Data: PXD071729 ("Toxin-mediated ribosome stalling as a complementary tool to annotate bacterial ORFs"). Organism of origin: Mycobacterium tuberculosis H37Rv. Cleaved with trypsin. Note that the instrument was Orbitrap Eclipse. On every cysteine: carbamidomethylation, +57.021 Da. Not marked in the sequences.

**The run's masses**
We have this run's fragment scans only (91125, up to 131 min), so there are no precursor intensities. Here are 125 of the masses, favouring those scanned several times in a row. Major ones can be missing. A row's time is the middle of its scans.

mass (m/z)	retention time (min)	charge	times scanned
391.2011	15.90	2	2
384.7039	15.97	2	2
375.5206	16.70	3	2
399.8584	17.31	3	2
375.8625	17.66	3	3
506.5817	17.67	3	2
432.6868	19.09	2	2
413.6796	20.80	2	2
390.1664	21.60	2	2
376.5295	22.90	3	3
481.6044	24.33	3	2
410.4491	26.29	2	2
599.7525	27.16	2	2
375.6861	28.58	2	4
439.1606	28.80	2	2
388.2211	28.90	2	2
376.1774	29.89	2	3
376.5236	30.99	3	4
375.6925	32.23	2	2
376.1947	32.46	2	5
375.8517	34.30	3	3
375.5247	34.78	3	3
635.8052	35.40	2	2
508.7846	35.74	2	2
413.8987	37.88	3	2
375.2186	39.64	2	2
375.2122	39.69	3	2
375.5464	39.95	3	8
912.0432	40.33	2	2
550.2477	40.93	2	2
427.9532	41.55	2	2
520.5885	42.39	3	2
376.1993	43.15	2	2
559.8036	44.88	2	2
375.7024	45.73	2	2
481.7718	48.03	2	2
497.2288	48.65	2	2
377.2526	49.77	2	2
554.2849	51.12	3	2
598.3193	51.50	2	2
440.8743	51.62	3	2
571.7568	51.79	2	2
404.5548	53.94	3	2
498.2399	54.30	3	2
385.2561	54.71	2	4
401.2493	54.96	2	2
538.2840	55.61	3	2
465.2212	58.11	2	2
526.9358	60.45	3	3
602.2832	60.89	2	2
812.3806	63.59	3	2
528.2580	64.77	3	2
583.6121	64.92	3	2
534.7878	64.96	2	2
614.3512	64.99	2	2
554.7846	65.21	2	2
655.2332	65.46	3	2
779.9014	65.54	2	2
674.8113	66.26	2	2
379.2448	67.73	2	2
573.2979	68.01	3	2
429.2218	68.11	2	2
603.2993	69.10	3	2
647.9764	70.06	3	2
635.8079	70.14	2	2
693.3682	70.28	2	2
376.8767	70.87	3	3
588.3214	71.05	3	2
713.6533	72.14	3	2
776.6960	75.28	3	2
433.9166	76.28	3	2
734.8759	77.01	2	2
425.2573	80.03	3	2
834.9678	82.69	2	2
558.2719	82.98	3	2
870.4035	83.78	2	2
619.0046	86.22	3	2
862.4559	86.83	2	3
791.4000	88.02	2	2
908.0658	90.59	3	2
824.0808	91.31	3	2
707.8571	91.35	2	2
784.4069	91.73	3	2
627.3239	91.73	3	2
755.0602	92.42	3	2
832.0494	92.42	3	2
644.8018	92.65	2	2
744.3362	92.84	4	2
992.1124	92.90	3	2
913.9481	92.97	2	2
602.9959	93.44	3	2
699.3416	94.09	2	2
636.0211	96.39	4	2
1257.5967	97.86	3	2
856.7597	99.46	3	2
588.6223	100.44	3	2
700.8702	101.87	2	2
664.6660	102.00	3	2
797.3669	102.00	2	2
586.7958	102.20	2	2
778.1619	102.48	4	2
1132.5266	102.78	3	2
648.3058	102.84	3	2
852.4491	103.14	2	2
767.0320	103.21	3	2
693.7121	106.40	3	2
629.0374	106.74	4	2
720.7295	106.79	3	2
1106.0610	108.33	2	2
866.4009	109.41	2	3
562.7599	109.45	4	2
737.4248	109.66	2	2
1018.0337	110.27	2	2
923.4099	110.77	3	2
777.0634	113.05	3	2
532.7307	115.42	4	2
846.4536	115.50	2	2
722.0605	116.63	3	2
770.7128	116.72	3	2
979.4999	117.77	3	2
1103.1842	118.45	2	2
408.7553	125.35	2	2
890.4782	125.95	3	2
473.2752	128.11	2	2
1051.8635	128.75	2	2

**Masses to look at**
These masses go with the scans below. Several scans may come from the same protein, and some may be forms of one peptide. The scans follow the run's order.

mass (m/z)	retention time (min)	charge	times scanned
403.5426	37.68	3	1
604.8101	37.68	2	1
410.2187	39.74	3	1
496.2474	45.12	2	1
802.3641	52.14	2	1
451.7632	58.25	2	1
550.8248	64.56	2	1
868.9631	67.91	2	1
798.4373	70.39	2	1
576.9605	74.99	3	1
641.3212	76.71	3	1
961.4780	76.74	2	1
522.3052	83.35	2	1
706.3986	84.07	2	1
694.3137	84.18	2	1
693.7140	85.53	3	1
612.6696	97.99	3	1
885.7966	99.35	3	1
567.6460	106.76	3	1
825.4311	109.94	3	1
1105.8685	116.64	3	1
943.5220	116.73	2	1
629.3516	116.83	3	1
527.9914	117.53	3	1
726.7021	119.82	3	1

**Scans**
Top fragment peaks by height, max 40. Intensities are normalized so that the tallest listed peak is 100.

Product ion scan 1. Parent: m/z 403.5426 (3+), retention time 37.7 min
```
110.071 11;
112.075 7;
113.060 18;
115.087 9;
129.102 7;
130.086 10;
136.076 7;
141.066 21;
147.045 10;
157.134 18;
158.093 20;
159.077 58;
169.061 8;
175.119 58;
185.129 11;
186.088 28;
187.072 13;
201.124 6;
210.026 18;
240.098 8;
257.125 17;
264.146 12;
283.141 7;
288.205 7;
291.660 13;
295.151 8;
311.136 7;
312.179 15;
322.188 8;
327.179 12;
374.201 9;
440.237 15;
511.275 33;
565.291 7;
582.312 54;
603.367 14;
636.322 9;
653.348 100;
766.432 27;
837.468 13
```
Peptide call: DANAAIAAAQHR
Certainty: secure
Peak assignments: 110.07 imm. H | 157.13 int(AI-CO) | 158.09 y1-NH3+ | 159.08 a2+ | 169.06 b2-H2O+ | 175.12 y1+ | 185.13 int(AI) | 186.09 int(AN) | 187.07 b2+ | 257.13 int(ANA) | 291.66 y5++ | 295.15 y2-NH3+ | 312.18 y2+ | 327.18 y6++ | 440.24 y3+ | 511.28 y4+ | 565.29 y5-NH3+ | 582.31 y5+ | 636.32 y6-NH3+ | 653.35 y6+ | 766.43 y7+ | 837.47 y8+

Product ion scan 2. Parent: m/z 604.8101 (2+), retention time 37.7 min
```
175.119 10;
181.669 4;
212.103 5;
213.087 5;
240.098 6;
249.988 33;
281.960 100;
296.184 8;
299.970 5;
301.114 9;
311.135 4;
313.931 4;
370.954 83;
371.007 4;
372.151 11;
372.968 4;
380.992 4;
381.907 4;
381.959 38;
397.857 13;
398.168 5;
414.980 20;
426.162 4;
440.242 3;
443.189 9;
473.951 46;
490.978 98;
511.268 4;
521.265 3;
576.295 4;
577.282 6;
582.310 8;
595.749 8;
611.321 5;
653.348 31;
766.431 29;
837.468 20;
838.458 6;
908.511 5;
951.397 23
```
Same neutral mass as scan 1, in a different charge state and at about the same time. Shared peaks include that scan's y1+, y4+, y5+, y6+, y7+ and y8+.
Peptide call: DANAAIAAAQHR
Certainty: secure
Peak assignments: 175.12 y1+ | 301.11 b3+ | 372.15 b4+ | 426.16 b5-NH3+ | 443.19 b5+ | 511.27 y4+ | 582.31 y5+ | 653.35 y6+ | 766.43 y7+ | 837.47 y8+ | 908.51 y9+

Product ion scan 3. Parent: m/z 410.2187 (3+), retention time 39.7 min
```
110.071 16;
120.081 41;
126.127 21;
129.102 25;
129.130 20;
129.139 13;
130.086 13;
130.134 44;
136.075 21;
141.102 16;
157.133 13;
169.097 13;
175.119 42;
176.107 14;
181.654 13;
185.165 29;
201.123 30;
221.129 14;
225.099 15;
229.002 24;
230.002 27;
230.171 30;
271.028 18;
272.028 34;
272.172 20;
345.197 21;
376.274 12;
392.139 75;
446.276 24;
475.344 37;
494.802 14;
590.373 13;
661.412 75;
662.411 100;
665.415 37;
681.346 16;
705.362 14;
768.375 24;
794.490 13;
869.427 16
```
Peptide call: IVFTSSGHQPR
Certainty: secure
Peak assignments: 110.07 imm. H | 120.08 imm. F | 175.12 y1+ | 185.17 a2+ | 272.17 y2+ | 681.35 y6+ | 768.38 y7+ | 869.43 y8+

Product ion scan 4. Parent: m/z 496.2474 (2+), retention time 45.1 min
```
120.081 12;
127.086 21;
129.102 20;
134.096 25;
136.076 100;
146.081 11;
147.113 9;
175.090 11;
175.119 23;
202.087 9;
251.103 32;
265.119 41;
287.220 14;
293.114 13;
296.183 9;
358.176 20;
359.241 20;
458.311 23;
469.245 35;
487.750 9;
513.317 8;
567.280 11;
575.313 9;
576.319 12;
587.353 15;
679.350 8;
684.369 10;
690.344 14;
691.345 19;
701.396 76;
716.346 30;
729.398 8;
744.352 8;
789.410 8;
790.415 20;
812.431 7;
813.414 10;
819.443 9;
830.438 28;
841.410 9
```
Peptide call: AMVDVETAR
Certainty: probable
Peak assignments: 175.09 a2+ | 175.12 y1+ | 575.31 y5+ | 690.34 y6+ | 789.41 y7+

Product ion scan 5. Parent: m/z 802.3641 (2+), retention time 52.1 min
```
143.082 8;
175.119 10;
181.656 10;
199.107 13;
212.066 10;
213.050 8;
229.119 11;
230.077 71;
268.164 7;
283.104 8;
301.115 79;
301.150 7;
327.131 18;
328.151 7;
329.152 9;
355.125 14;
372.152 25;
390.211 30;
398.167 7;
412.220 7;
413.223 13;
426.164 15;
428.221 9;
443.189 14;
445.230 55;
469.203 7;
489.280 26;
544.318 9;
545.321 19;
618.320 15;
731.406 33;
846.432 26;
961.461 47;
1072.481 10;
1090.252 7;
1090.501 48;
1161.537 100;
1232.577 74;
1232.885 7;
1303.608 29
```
Peptide call: DNAAAAEDDLEVSQR
Certainty: secure
Peak assignments: 143.08 int(AA) | 175.12 y1+ | 212.07 b2-H2O+ | 213.05 b2-NH3+ | 229.12 int(DL) | 230.08 b2+ | 283.10 b3-H2O+ | 301.12 b3+ | 355.13 b4-NH3+ | 372.15 b4+ | 390.21 y3+ | 426.16 b5-NH3+ | 443.19 b5+ | 489.28 y4+ | 618.32 y5+ | 731.41 y6+ | 846.43 y7+ | 961.46 y8+ | 1090.50 y9+ | 1161.54 y10+ | 1232.58 y11+ | 1303.61 y12+

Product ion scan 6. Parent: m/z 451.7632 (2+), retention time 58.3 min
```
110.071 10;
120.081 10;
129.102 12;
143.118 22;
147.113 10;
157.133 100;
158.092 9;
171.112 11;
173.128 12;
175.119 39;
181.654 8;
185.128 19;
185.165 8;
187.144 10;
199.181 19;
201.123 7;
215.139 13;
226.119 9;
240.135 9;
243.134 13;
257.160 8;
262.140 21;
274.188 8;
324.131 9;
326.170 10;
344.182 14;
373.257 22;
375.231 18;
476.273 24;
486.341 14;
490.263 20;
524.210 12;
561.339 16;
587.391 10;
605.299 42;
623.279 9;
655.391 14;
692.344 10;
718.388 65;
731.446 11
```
Peptide call: AIIETLDK
Certainty: secure
Peak assignments: 129.10 y1-H2O+ | 147.11 y1+ | 157.13 a2+ | 185.13 b2+ | 262.14 y2+ | 326.17 int(IET-H2O) | 344.18 int(IET) | 476.27 y4+
Probable second peptide in the scan: EGHEAVAATLVVR, charge 3, m/z 451.25; its peaks: 175.12 y1+ | 274.19 y2+ | 324.13 b3+ | 373.26 y3+ | 486.34 y4+ | 524.21 b5+ | 587.39 y5+ | 623.28 b6+

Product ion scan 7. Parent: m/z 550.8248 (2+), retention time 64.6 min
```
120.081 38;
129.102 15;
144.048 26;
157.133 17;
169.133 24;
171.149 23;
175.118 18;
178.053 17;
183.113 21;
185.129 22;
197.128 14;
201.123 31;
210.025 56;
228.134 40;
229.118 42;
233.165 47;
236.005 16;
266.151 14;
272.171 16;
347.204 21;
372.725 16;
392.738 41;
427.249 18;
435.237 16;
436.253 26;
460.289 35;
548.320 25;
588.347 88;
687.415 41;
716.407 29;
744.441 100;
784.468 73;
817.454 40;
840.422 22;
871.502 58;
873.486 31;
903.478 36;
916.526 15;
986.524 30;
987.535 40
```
Peptide call: IAVTGASGVLGR
Certainty: probable
Peak assignments: 157.13 a2+ | 175.12 y1+ | 185.13 b2+ | 588.35 y6+ | 716.41 y8+ | 817.45 y9+ | 916.53 y10+
Probable second peptide in the scan: LDSPVQLTAR, charge 2, m/z 550.31; its peaks: 229.12 b2+ | 347.20 y3+ | 460.29 y4+ | 687.42 y6+ | 784.47 y7+ | 871.50 y8+ | 986.52 y9+

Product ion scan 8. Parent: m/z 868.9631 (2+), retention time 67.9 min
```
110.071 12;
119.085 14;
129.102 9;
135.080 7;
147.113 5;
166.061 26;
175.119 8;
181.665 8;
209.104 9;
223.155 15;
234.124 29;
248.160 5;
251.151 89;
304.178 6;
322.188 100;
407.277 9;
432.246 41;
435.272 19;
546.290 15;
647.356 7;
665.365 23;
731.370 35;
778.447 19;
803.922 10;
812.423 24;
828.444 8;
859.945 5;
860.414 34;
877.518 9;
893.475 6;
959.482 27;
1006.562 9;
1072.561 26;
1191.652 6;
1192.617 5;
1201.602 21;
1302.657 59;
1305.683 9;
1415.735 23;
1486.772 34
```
Peptide call: IHAITELVEGQNPSTK
Certainty: secure
Peak assignments: 110.07 imm. H | 129.10 y1-H2O+ | 147.11 y1+ | 209.10 int(HA) | 223.16 a2+ | 248.16 y2+ | 251.15 b2+ | 304.18 b3-H2O+ | 322.19 b3+ | 407.28 a4+ | 432.25 y4+ | 435.27 b4+ | 546.29 y5+ | 647.36 b6-H2O+ | 665.37 b6+ | 731.37 y7+ | 778.45 b7+ | 812.42 y15++ | 860.41 y8+ | 877.52 b8+ | 959.48 y9+ | 1006.56 b9+ | 1072.56 y10+ | 1201.60 y11+ | 1302.66 y12+ | 1305.68 b12+ | 1415.74 y13+ | 1486.77 y14+

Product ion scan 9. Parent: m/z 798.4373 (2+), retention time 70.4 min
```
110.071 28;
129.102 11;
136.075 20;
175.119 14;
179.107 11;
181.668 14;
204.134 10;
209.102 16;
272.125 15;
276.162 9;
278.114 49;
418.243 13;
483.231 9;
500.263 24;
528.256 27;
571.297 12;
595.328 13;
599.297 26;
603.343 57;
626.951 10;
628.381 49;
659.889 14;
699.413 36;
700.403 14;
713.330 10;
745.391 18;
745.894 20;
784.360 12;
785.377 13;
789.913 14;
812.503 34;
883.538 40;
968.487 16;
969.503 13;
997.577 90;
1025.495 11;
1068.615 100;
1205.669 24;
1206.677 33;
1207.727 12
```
Peptide call: YNIHANALAPIAATR
Certainty: secure
Peak assignments: 110.07 imm. H | 136.08 imm. Y | 175.12 y1+ | 209.10 int(HA) | 276.16 y2+ | 278.11 b2+ | 418.24 y4+ | 500.26 a4+ | 528.26 b4+ | 571.30 a5+ | 599.30 b5+ | 603.34 y12++ | 628.38 y6+ | 659.89 y13++ | 699.41 y7+ | 713.33 b6+ | 784.36 b7+ | 789.91 prec-NH3++ | 812.50 y8+ | 883.54 y9+ | 968.49 b9+ | 997.58 y10+ | 1068.62 y11+ | 1205.67 y12+ | 1206.68 y12+ M+1

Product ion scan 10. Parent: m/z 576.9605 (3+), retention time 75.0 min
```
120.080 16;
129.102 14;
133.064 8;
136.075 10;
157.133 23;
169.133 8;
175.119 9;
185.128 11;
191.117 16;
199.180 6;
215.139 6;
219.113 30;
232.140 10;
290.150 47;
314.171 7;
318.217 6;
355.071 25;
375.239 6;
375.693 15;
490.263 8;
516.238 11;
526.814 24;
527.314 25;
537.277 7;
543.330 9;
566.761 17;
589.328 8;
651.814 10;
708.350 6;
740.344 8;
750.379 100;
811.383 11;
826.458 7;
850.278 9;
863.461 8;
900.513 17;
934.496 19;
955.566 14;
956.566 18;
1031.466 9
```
Peptide call: ALELGLTGYAANHADGR
Certainty: secure
Peak assignments: 136.08 imm. Y | 157.13 a2+ | 175.12 y1+ | 185.13 b2+ | 232.14 y2+ | 314.17 b3+ | 516.24 y10++ | 566.76 y11++ | 651.81 y13++ | 708.35 y14++ | 740.34 y7+ | 811.38 y8+ | 1031.47 y10+
Probable second peptide in the scan: FAALPYSEVR, charge 2, m/z 576.81; its peaks: 219.11 b2+ | 290.15 b3+ | 490.26 y4+ | 750.38 b7+ | 863.46 y7+ | 934.50 y8+

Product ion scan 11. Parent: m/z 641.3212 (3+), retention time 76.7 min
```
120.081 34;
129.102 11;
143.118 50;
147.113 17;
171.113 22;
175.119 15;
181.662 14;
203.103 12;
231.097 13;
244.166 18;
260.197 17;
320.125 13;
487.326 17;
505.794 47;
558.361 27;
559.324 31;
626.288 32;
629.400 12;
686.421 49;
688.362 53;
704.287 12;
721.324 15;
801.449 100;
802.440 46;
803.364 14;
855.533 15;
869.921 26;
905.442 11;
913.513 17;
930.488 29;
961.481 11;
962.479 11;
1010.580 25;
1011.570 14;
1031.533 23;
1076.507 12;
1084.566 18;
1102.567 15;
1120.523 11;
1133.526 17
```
Peptide call: AVANYDSVATEDGAANIIK
Certainty: secure
Peak assignments: 129.10 y1-H2O+ | 143.12 a2+ | 147.11 y1+ | 171.11 b2+ | 203.10 int(TE-CO) | 231.10 int(TE) | 244.17 y4++ | 260.20 y2+ | 487.33 y4+ | 558.36 y5+ | 629.40 y6+ | 686.42 y7+ | 704.29 b7-NH3+ | 721.32 b7+ | 801.45 y8+ | 803.36 b8-NH3+ | 930.49 y9+ | 1031.53 y10+ | 1084.57 y11-H2O+ | 1102.57 y11+
Probable second peptide in the scan: FGDCLEGDLVR, charge 2, m/z 640.80; its peaks: 175.12 y1+ | 320.13 b3+ | 559.32 y5+ | 688.36 y6+ | 961.48 y8+ | 1076.51 y9+ | 1133.53 y10+

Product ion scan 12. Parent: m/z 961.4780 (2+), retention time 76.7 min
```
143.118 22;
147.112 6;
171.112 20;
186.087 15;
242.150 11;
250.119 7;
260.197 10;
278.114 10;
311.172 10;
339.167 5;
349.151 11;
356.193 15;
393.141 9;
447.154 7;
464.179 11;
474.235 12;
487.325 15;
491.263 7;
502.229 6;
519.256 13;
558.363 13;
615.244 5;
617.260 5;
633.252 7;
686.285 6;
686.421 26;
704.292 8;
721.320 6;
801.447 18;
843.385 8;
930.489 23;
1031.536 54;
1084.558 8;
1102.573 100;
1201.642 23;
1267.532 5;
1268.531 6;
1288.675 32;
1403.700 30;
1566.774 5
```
Same neutral mass as scan 11, at another charge and at about the same time. The peaks in common include scan 11's y2+, y4+, y5+, y7+, y8+, y9+, y10+ and y11+.
Peptide call: AVANYDSVATEDGAANIIK
Certainty: secure
Peak assignments: 143.12 a2+ | 147.11 y1+ | 171.11 b2+ | 186.09 int(AN) | 242.15 b3+ | 250.12 int(NY-CO) | 260.20 y2+ | 278.11 int(NY) | 339.17 b4-NH3+ | 349.15 int(ANY) | 356.19 b4+ | 393.14 int(NYD) | 464.18 int(ANYD) | 487.33 y4+ | 491.26 a5+ | 502.23 b5-NH3+ | 519.26 b5+ | 558.36 y5+ | 617.26 b6-NH3+ | 686.42 y7+ | 704.29 b7-NH3+ | 721.32 b7+ | 801.45 y8+ | 930.49 y9+ | 1031.54 y10+ | 1084.56 y11-H2O+ | 1102.57 y11+ | 1201.64 y12+ | 1288.68 y13+ | 1403.70 y14+ | 1566.77 y15+

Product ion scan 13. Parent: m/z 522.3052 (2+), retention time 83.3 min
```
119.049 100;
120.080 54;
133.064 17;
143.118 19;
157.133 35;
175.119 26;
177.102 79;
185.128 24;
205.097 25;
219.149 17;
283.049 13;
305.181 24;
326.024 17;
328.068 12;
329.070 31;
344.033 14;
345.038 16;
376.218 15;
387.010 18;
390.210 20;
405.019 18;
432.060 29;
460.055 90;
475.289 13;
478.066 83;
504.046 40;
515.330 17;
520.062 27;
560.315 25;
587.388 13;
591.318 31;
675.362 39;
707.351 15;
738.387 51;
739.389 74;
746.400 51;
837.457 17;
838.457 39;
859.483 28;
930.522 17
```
Peptide call: LALACALVGR
Certainty: secure
Peak assignments: 157.13 a2+ | 175.12 y1+ | 185.13 b2+ | 515.33 y5+ | 675.36 y6+ | 746.40 y7+ | 859.48 y8+ | 930.52 y9+

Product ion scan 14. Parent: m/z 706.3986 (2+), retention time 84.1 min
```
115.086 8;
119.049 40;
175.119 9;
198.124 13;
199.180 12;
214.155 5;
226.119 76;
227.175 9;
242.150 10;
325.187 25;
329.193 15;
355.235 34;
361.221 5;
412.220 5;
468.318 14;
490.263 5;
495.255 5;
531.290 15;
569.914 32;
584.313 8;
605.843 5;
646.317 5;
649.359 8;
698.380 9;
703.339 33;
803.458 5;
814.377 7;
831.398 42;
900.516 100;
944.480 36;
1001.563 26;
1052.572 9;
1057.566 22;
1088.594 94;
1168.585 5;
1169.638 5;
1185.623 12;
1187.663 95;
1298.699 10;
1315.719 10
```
Peptide call: LLQLLQGDTTPGR
Certainty: secure
Peak assignments: 175.12 y1+ | 199.18 a2+ | 227.18 b2+ | 329.19 y3+ | 355.24 b3+ | 468.32 b4+ | 531.29 y5+ | 584.31 y11-H2O++ | 646.32 y6+ | 703.34 y7+ | 814.38 y8-NH3+ | 831.40 y8+ | 944.48 y9+ | 1057.57 y10+ | 1185.62 y11+ | 1298.70 y12+

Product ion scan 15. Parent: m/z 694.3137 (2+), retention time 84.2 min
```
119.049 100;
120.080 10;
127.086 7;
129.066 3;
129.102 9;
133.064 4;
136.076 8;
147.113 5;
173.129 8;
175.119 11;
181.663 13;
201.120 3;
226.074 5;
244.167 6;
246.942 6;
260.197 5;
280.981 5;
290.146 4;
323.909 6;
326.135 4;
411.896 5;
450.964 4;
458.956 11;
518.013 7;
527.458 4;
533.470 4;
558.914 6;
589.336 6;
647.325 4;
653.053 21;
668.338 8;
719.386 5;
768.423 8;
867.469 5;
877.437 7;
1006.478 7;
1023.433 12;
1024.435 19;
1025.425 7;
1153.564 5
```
Peptide call: M(+15.99)SFENW(+31.99)DAVLK
Certainty: outside chance
Peak assignments: 120.08 imm. F | 129.10 y1-H2O+ | 147.11 y1+ | 260.20 y2+ | 877.44 y7+ | 1006.48 y8+ | 1153.56 y9+

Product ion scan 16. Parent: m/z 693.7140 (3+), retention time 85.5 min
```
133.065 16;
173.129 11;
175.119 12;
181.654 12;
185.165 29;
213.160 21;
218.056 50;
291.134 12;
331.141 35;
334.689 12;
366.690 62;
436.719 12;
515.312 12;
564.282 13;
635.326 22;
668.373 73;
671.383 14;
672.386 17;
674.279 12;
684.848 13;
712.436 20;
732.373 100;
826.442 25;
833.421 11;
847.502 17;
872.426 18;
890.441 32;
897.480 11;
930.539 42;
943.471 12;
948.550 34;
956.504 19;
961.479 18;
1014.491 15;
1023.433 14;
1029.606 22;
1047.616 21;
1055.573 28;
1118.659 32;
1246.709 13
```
Peptide call: LVIIDHGVTVAAGTPAELM(+15.99)R
Certainty: secure
Peak assignments: 175.12 y1+ | 185.17 a2+ | 213.16 b2+ | 334.69 y6-CH4SO++ | 366.69 y6++ | 436.72 y8-H2O++ | 515.31 b10-H2O++ | 564.28 y4+ | 668.37 y6-CH4SO+ | 672.39 prec-CH4SO+++ | 732.37 y6+ | 826.44 y8-CH4SO+ | 833.42 y7+ | 847.50 b8+ | 872.43 y8-H2O+ | 890.44 y8+ | 897.48 y9-CH4SO+ | 930.54 b9-H2O+ | 943.47 y9-H2O+ | 948.55 b9+ | 961.48 y9+ | 1029.61 b10-H2O+ | 1047.62 b10+ | 1118.66 b11+ | 1246.71 b13+

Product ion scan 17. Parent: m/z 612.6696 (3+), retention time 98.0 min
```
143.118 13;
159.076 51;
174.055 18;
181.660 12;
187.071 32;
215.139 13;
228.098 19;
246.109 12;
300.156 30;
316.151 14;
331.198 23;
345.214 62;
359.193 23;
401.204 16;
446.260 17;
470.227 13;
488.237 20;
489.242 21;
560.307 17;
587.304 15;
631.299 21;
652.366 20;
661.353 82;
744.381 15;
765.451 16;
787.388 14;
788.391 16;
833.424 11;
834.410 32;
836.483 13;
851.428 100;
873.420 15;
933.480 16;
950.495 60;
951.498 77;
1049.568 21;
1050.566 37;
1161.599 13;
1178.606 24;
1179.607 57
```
Peptide call: unidentified

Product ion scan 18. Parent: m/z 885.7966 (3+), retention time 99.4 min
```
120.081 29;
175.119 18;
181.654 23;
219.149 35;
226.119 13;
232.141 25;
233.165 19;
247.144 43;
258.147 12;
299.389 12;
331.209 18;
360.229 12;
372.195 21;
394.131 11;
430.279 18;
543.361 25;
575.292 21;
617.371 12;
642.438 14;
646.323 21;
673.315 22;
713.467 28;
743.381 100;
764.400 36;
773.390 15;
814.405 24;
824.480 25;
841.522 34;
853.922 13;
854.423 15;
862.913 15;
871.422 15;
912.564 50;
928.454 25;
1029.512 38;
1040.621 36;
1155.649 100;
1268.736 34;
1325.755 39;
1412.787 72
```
Peptide call: FLEQLGILQPTDTGITNAPAGSAQGR
Certainty: probable
Peak assignments: 120.08 imm. F | 175.12 y1+ | 226.12 int(PAG) | 232.14 y2+ | 233.17 a2+ | 372.20 y8++ | 575.29 y6+ | 646.32 y7+ | 743.38 y8+ | 814.41 y9+ | 862.91 y18-NH3++ | 871.42 y18++ | 928.45 y10+ | 1029.51 y11+
Probable second peptide in the scan: VFISGIDQAQAVLVVGR, charge 2, m/z 886.51; its peaks: 247.14 b2+ | 331.21 y3+ | 360.23 b3+ | 430.28 y4+ | 543.36 y5+ | 713.47 y7+ | 841.52 y8+ | 912.56 y9+ | 1040.62 y10+ | 1155.65 y11+ | 1268.74 y12+ | 1325.76 y13+ | 1412.79 y14+

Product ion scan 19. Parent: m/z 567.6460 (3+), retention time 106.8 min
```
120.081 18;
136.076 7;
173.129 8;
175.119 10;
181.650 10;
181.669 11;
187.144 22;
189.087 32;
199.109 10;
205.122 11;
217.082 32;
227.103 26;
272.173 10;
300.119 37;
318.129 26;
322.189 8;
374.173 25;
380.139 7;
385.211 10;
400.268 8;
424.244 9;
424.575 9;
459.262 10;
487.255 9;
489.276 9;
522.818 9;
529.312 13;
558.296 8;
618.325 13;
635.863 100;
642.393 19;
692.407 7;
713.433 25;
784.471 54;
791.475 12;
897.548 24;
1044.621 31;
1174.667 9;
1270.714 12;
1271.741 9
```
Peptide call: SETIPEFLAALEKPR
Certainty: secure
Peak assignments: 120.08 imm. F | 175.12 y1+ | 189.09 a2+ | 199.11 int(PE-CO) | 217.08 b2+ | 227.10 int(PE) | 272.17 y2+ | 300.12 b3-H2O+ | 318.13 b3+ | 374.17 int(PEF) | 385.21 int(AALE) | 400.27 y3+ | 487.26 int(IPEF) | 522.82 y9++ | 529.31 y4+ | 558.30 int(PEFLA) | 635.86 y11++ | 642.39 y5+ | 692.41 y12++ | 713.43 y6+ | 784.47 y7+ | 897.55 y8+ | 1044.62 y9+ | 1270.71 y11+

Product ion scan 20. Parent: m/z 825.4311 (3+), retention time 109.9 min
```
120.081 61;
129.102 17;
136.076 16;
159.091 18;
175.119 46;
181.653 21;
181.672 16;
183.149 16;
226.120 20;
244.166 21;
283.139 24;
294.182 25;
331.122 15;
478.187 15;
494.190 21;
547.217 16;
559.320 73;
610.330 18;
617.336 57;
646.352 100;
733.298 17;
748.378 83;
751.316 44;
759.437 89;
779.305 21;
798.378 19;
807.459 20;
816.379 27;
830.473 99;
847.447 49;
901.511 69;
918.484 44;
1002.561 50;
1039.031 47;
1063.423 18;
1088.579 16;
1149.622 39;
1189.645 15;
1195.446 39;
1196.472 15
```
Peptide call: SSSESPAGIAQIGVTGLAVMGSNIAR picked at isotope +1
Certainty: probable
Peak assignments: 175.12 y1+ | 226.12 int(PAG) | 478.19 b5+ | 617.34 y6+ | 748.38 y7+ | 798.38 b9-H2O+ | 816.38 b9+ | 847.45 y8+ | 918.48 y9+ | 1088.58 y11+ | 1189.65 y12+

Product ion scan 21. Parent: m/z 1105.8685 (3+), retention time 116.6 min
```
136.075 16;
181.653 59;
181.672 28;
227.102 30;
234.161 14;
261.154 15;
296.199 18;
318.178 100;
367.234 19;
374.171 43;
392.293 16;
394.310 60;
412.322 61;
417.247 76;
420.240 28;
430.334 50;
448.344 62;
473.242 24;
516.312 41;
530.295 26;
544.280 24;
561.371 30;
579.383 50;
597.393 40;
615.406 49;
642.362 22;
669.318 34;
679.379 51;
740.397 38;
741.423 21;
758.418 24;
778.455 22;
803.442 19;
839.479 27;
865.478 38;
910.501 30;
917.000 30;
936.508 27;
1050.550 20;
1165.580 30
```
Peptide call: LTPEFVAPVVAYLCTEECADNASVYVVGGGK
Certainty: probable
Peak assignments: 136.08 imm. Y | 261.15 y3+ | 296.20 int(PVV) | 318.18 y4+ | 367.23 int(VAPV) | 374.17 int(PEF) | 417.25 y5+ | 473.24 int(PEFV) | 516.31 y6+ | 530.30 int(PVVAY) | 544.28 int(PEFVA) | 679.38 y7+ | 740.40 b7-H2O+ | 758.42 b7+ | 778.46 y8+ | 865.48 y9+ | 936.51 y10+ | 1050.55 y11+ | 1165.58 y12+

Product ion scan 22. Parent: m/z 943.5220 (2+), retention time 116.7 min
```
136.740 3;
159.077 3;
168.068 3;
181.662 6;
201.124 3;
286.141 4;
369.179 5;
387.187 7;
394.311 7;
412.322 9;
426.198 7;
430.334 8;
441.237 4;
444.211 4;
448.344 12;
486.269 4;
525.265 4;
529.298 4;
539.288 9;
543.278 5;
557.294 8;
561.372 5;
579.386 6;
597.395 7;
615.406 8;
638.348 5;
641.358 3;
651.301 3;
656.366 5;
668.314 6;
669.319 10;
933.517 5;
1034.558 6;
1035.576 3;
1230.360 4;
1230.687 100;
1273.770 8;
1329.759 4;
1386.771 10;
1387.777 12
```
Peptide call: SALDLGVPVTGIAEAVFAR
Certainty: probable
Peak assignments: 159.08 b2+ | 201.12 int(VT) | 286.14 int(DLG) | 369.18 b4-H2O+ | 387.19 b4+ | 529.30 a6+ | 539.29 b6-H2O+ | 557.29 b6+ | 638.35 b7-H2O+ | 656.37 b7+ | 933.52 y9+ | 1034.56 y10+ | 1230.69 y12+ | 1329.76 y13+ | 1386.77 y14+ | 1387.78 y14+ M+1

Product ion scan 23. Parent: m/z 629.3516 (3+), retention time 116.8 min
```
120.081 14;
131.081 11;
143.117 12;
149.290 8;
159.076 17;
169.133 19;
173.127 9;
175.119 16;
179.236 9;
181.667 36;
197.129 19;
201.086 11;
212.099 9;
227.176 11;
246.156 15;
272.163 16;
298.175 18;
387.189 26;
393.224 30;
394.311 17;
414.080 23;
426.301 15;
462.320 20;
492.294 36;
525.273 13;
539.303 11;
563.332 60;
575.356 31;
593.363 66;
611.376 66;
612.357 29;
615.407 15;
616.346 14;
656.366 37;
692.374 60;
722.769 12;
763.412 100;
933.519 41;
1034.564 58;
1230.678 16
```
The same neutral mass as scan 22, at another charge and at about the same time. Shared peaks include scan 22's b2+, b4+, b7+, y9+, y10+ and y12+.
Peptide call: SALDLGVPVTGIAEAVFAR
Certainty: secure
Peak assignments: 120.08 imm. F | 131.08 a2+ | 159.08 b2+ | 169.13 int(VP-CO) | 175.12 y1+ | 197.13 int(VP) | 201.09 int(AE) | 246.16 y2+ | 272.16 b3+ | 298.18 int(PVT) | 387.19 b4+ | 393.22 y3+ | 492.29 y4+ | 563.33 y5+ | 656.37 b7+ | 692.37 y6+ | 763.41 y7+ | 933.52 y9+ | 1034.56 y10+ | 1230.68 y12+

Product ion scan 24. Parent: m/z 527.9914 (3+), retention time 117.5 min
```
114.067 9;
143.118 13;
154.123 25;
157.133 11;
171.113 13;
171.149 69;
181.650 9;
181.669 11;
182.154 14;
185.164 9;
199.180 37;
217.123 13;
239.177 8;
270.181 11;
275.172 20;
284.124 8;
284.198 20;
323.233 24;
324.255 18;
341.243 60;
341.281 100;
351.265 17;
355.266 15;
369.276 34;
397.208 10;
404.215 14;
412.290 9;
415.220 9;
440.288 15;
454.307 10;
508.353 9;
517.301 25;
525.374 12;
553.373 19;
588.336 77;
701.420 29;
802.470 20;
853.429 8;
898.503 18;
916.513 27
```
Peptide call: LGLVGLINTLALEGAK
Certainty: secure
Peak assignments: 143.12 a2+ | 171.11 b2+ | 270.18 int(GLV) | 275.17 y3+ | 284.20 b3+ | 404.22 y4+ | 412.29 a5+ | 440.29 b5+ | 517.30 y5+ | 525.37 a6+ | 553.37 b6+ | 588.34 y6+ | 701.42 y7+ | 802.47 y8+ | 898.50 y9-H2O+ | 916.51 y9+

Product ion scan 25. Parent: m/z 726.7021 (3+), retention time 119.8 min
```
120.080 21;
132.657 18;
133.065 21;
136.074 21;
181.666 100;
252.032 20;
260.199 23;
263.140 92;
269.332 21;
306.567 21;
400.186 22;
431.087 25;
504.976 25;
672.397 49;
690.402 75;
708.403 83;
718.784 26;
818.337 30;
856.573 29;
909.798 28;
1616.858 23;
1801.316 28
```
Peptide call: not identified

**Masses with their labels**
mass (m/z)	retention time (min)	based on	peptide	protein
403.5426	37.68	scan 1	DANAAIAAAQHR	ripA
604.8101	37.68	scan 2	DANAAIAAAQHR	ripA
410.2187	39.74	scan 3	IVFTSSGHQPR	Rv2047c
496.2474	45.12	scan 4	AMVDVETAR	ripA
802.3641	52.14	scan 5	DNAAAAEDDLEVSQR	ripA
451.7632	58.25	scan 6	AIIETLDK	Uncharacterized protein (L7N668)
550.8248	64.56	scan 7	IAVTGASGVLGR	Rv2047c
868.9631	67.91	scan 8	IHAITELVEGQNPSTK	rplD
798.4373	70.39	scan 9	YNIHANALAPIAATR	Rv0148
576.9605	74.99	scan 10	ALELGLTGYAANHADGR	acyP
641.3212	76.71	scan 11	AVANYDSVATEDGAANIIK	Rv0148
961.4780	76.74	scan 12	AVANYDSVATEDGAANIIK	Rv0148
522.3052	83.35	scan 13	LALACALVGR	Probable unidentified antibiotic-transport ATP-binding protein ABC transporter (O53149)
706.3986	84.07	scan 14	LLQLLQGDTTPGR	acyP
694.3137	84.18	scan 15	M(+15.99)SFENW(+31.99)DAVLK (only a guess)	Rv0148, if the peptide is right
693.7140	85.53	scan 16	LVIIDHGVTVAAGTPAELM(+15.99)R	Probable unidentified antibiotic-transport ATP-binding protein ABC transporter (O53149)
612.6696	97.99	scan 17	no label	-
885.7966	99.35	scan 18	FLEQLGILQPTDTGITNAPAGSAQGR	ripA
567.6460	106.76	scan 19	SETIPEFLAALEKPR	gnd1
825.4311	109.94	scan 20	SSSESPAGIAQIGVTGLAVMGSNIAR picked at isotope +1	gnd1
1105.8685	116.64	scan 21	LTPEFVAPVVAYLCTEECADNASVYVVGGGK	Rv0148
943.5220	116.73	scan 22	SALDLGVPVTGIAEAVFAR	gnd1
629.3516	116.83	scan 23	SALDLGVPVTGIAEAVFAR	gnd1
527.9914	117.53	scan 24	LGLVGLINTLALEGAK	Rv0148
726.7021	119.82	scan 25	no label	-

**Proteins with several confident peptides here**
- Scans 1, 2, 4, 5 and 18: 4 peptides of Peptidoglycan endopeptidase RipA (ripA, O53168). These scans cover residues 77-100, 104-115 and 308-333 of its 472 residues.
- Scans 3 and 7: 2 peptides of Uncharacterized protein Rv2047c (Rv2047c, P9WIH5). These scans cover residues 3-14 and 98-108 of its 854 residues.
- Scans 9, 11, 12, 21 and 24: 4 peptides of Putative short-chain type dehydrogenase/reductase Rv0148 (Rv0148, P96825). These scans cover residues 66-84, 169-199 and 213-243 of its 286 residues. Scan 15 may belong here too.
- Scans 10 and 14: 2 peptides of Acylphosphatase (acyP, P9WQC9). These scans cover residues 29-45 and 60-72 of its 93 residues.
- Scans 13 and 16: 2 peptides of Probable unidentified antibiotic-transport ATP-binding protein ABC transporter (Rv1458c, O53149). These scans cover residues 146-155 and 207-226 of its 313 residues.
- Scans 19, 20, 22 and 23: 3 peptides of 6-phosphogluconate dehydrogenase, decarboxylating (gnd1, Q79FJ2). These scans cover residues 2-27, 62-76 and 279-297 of its 485 residues.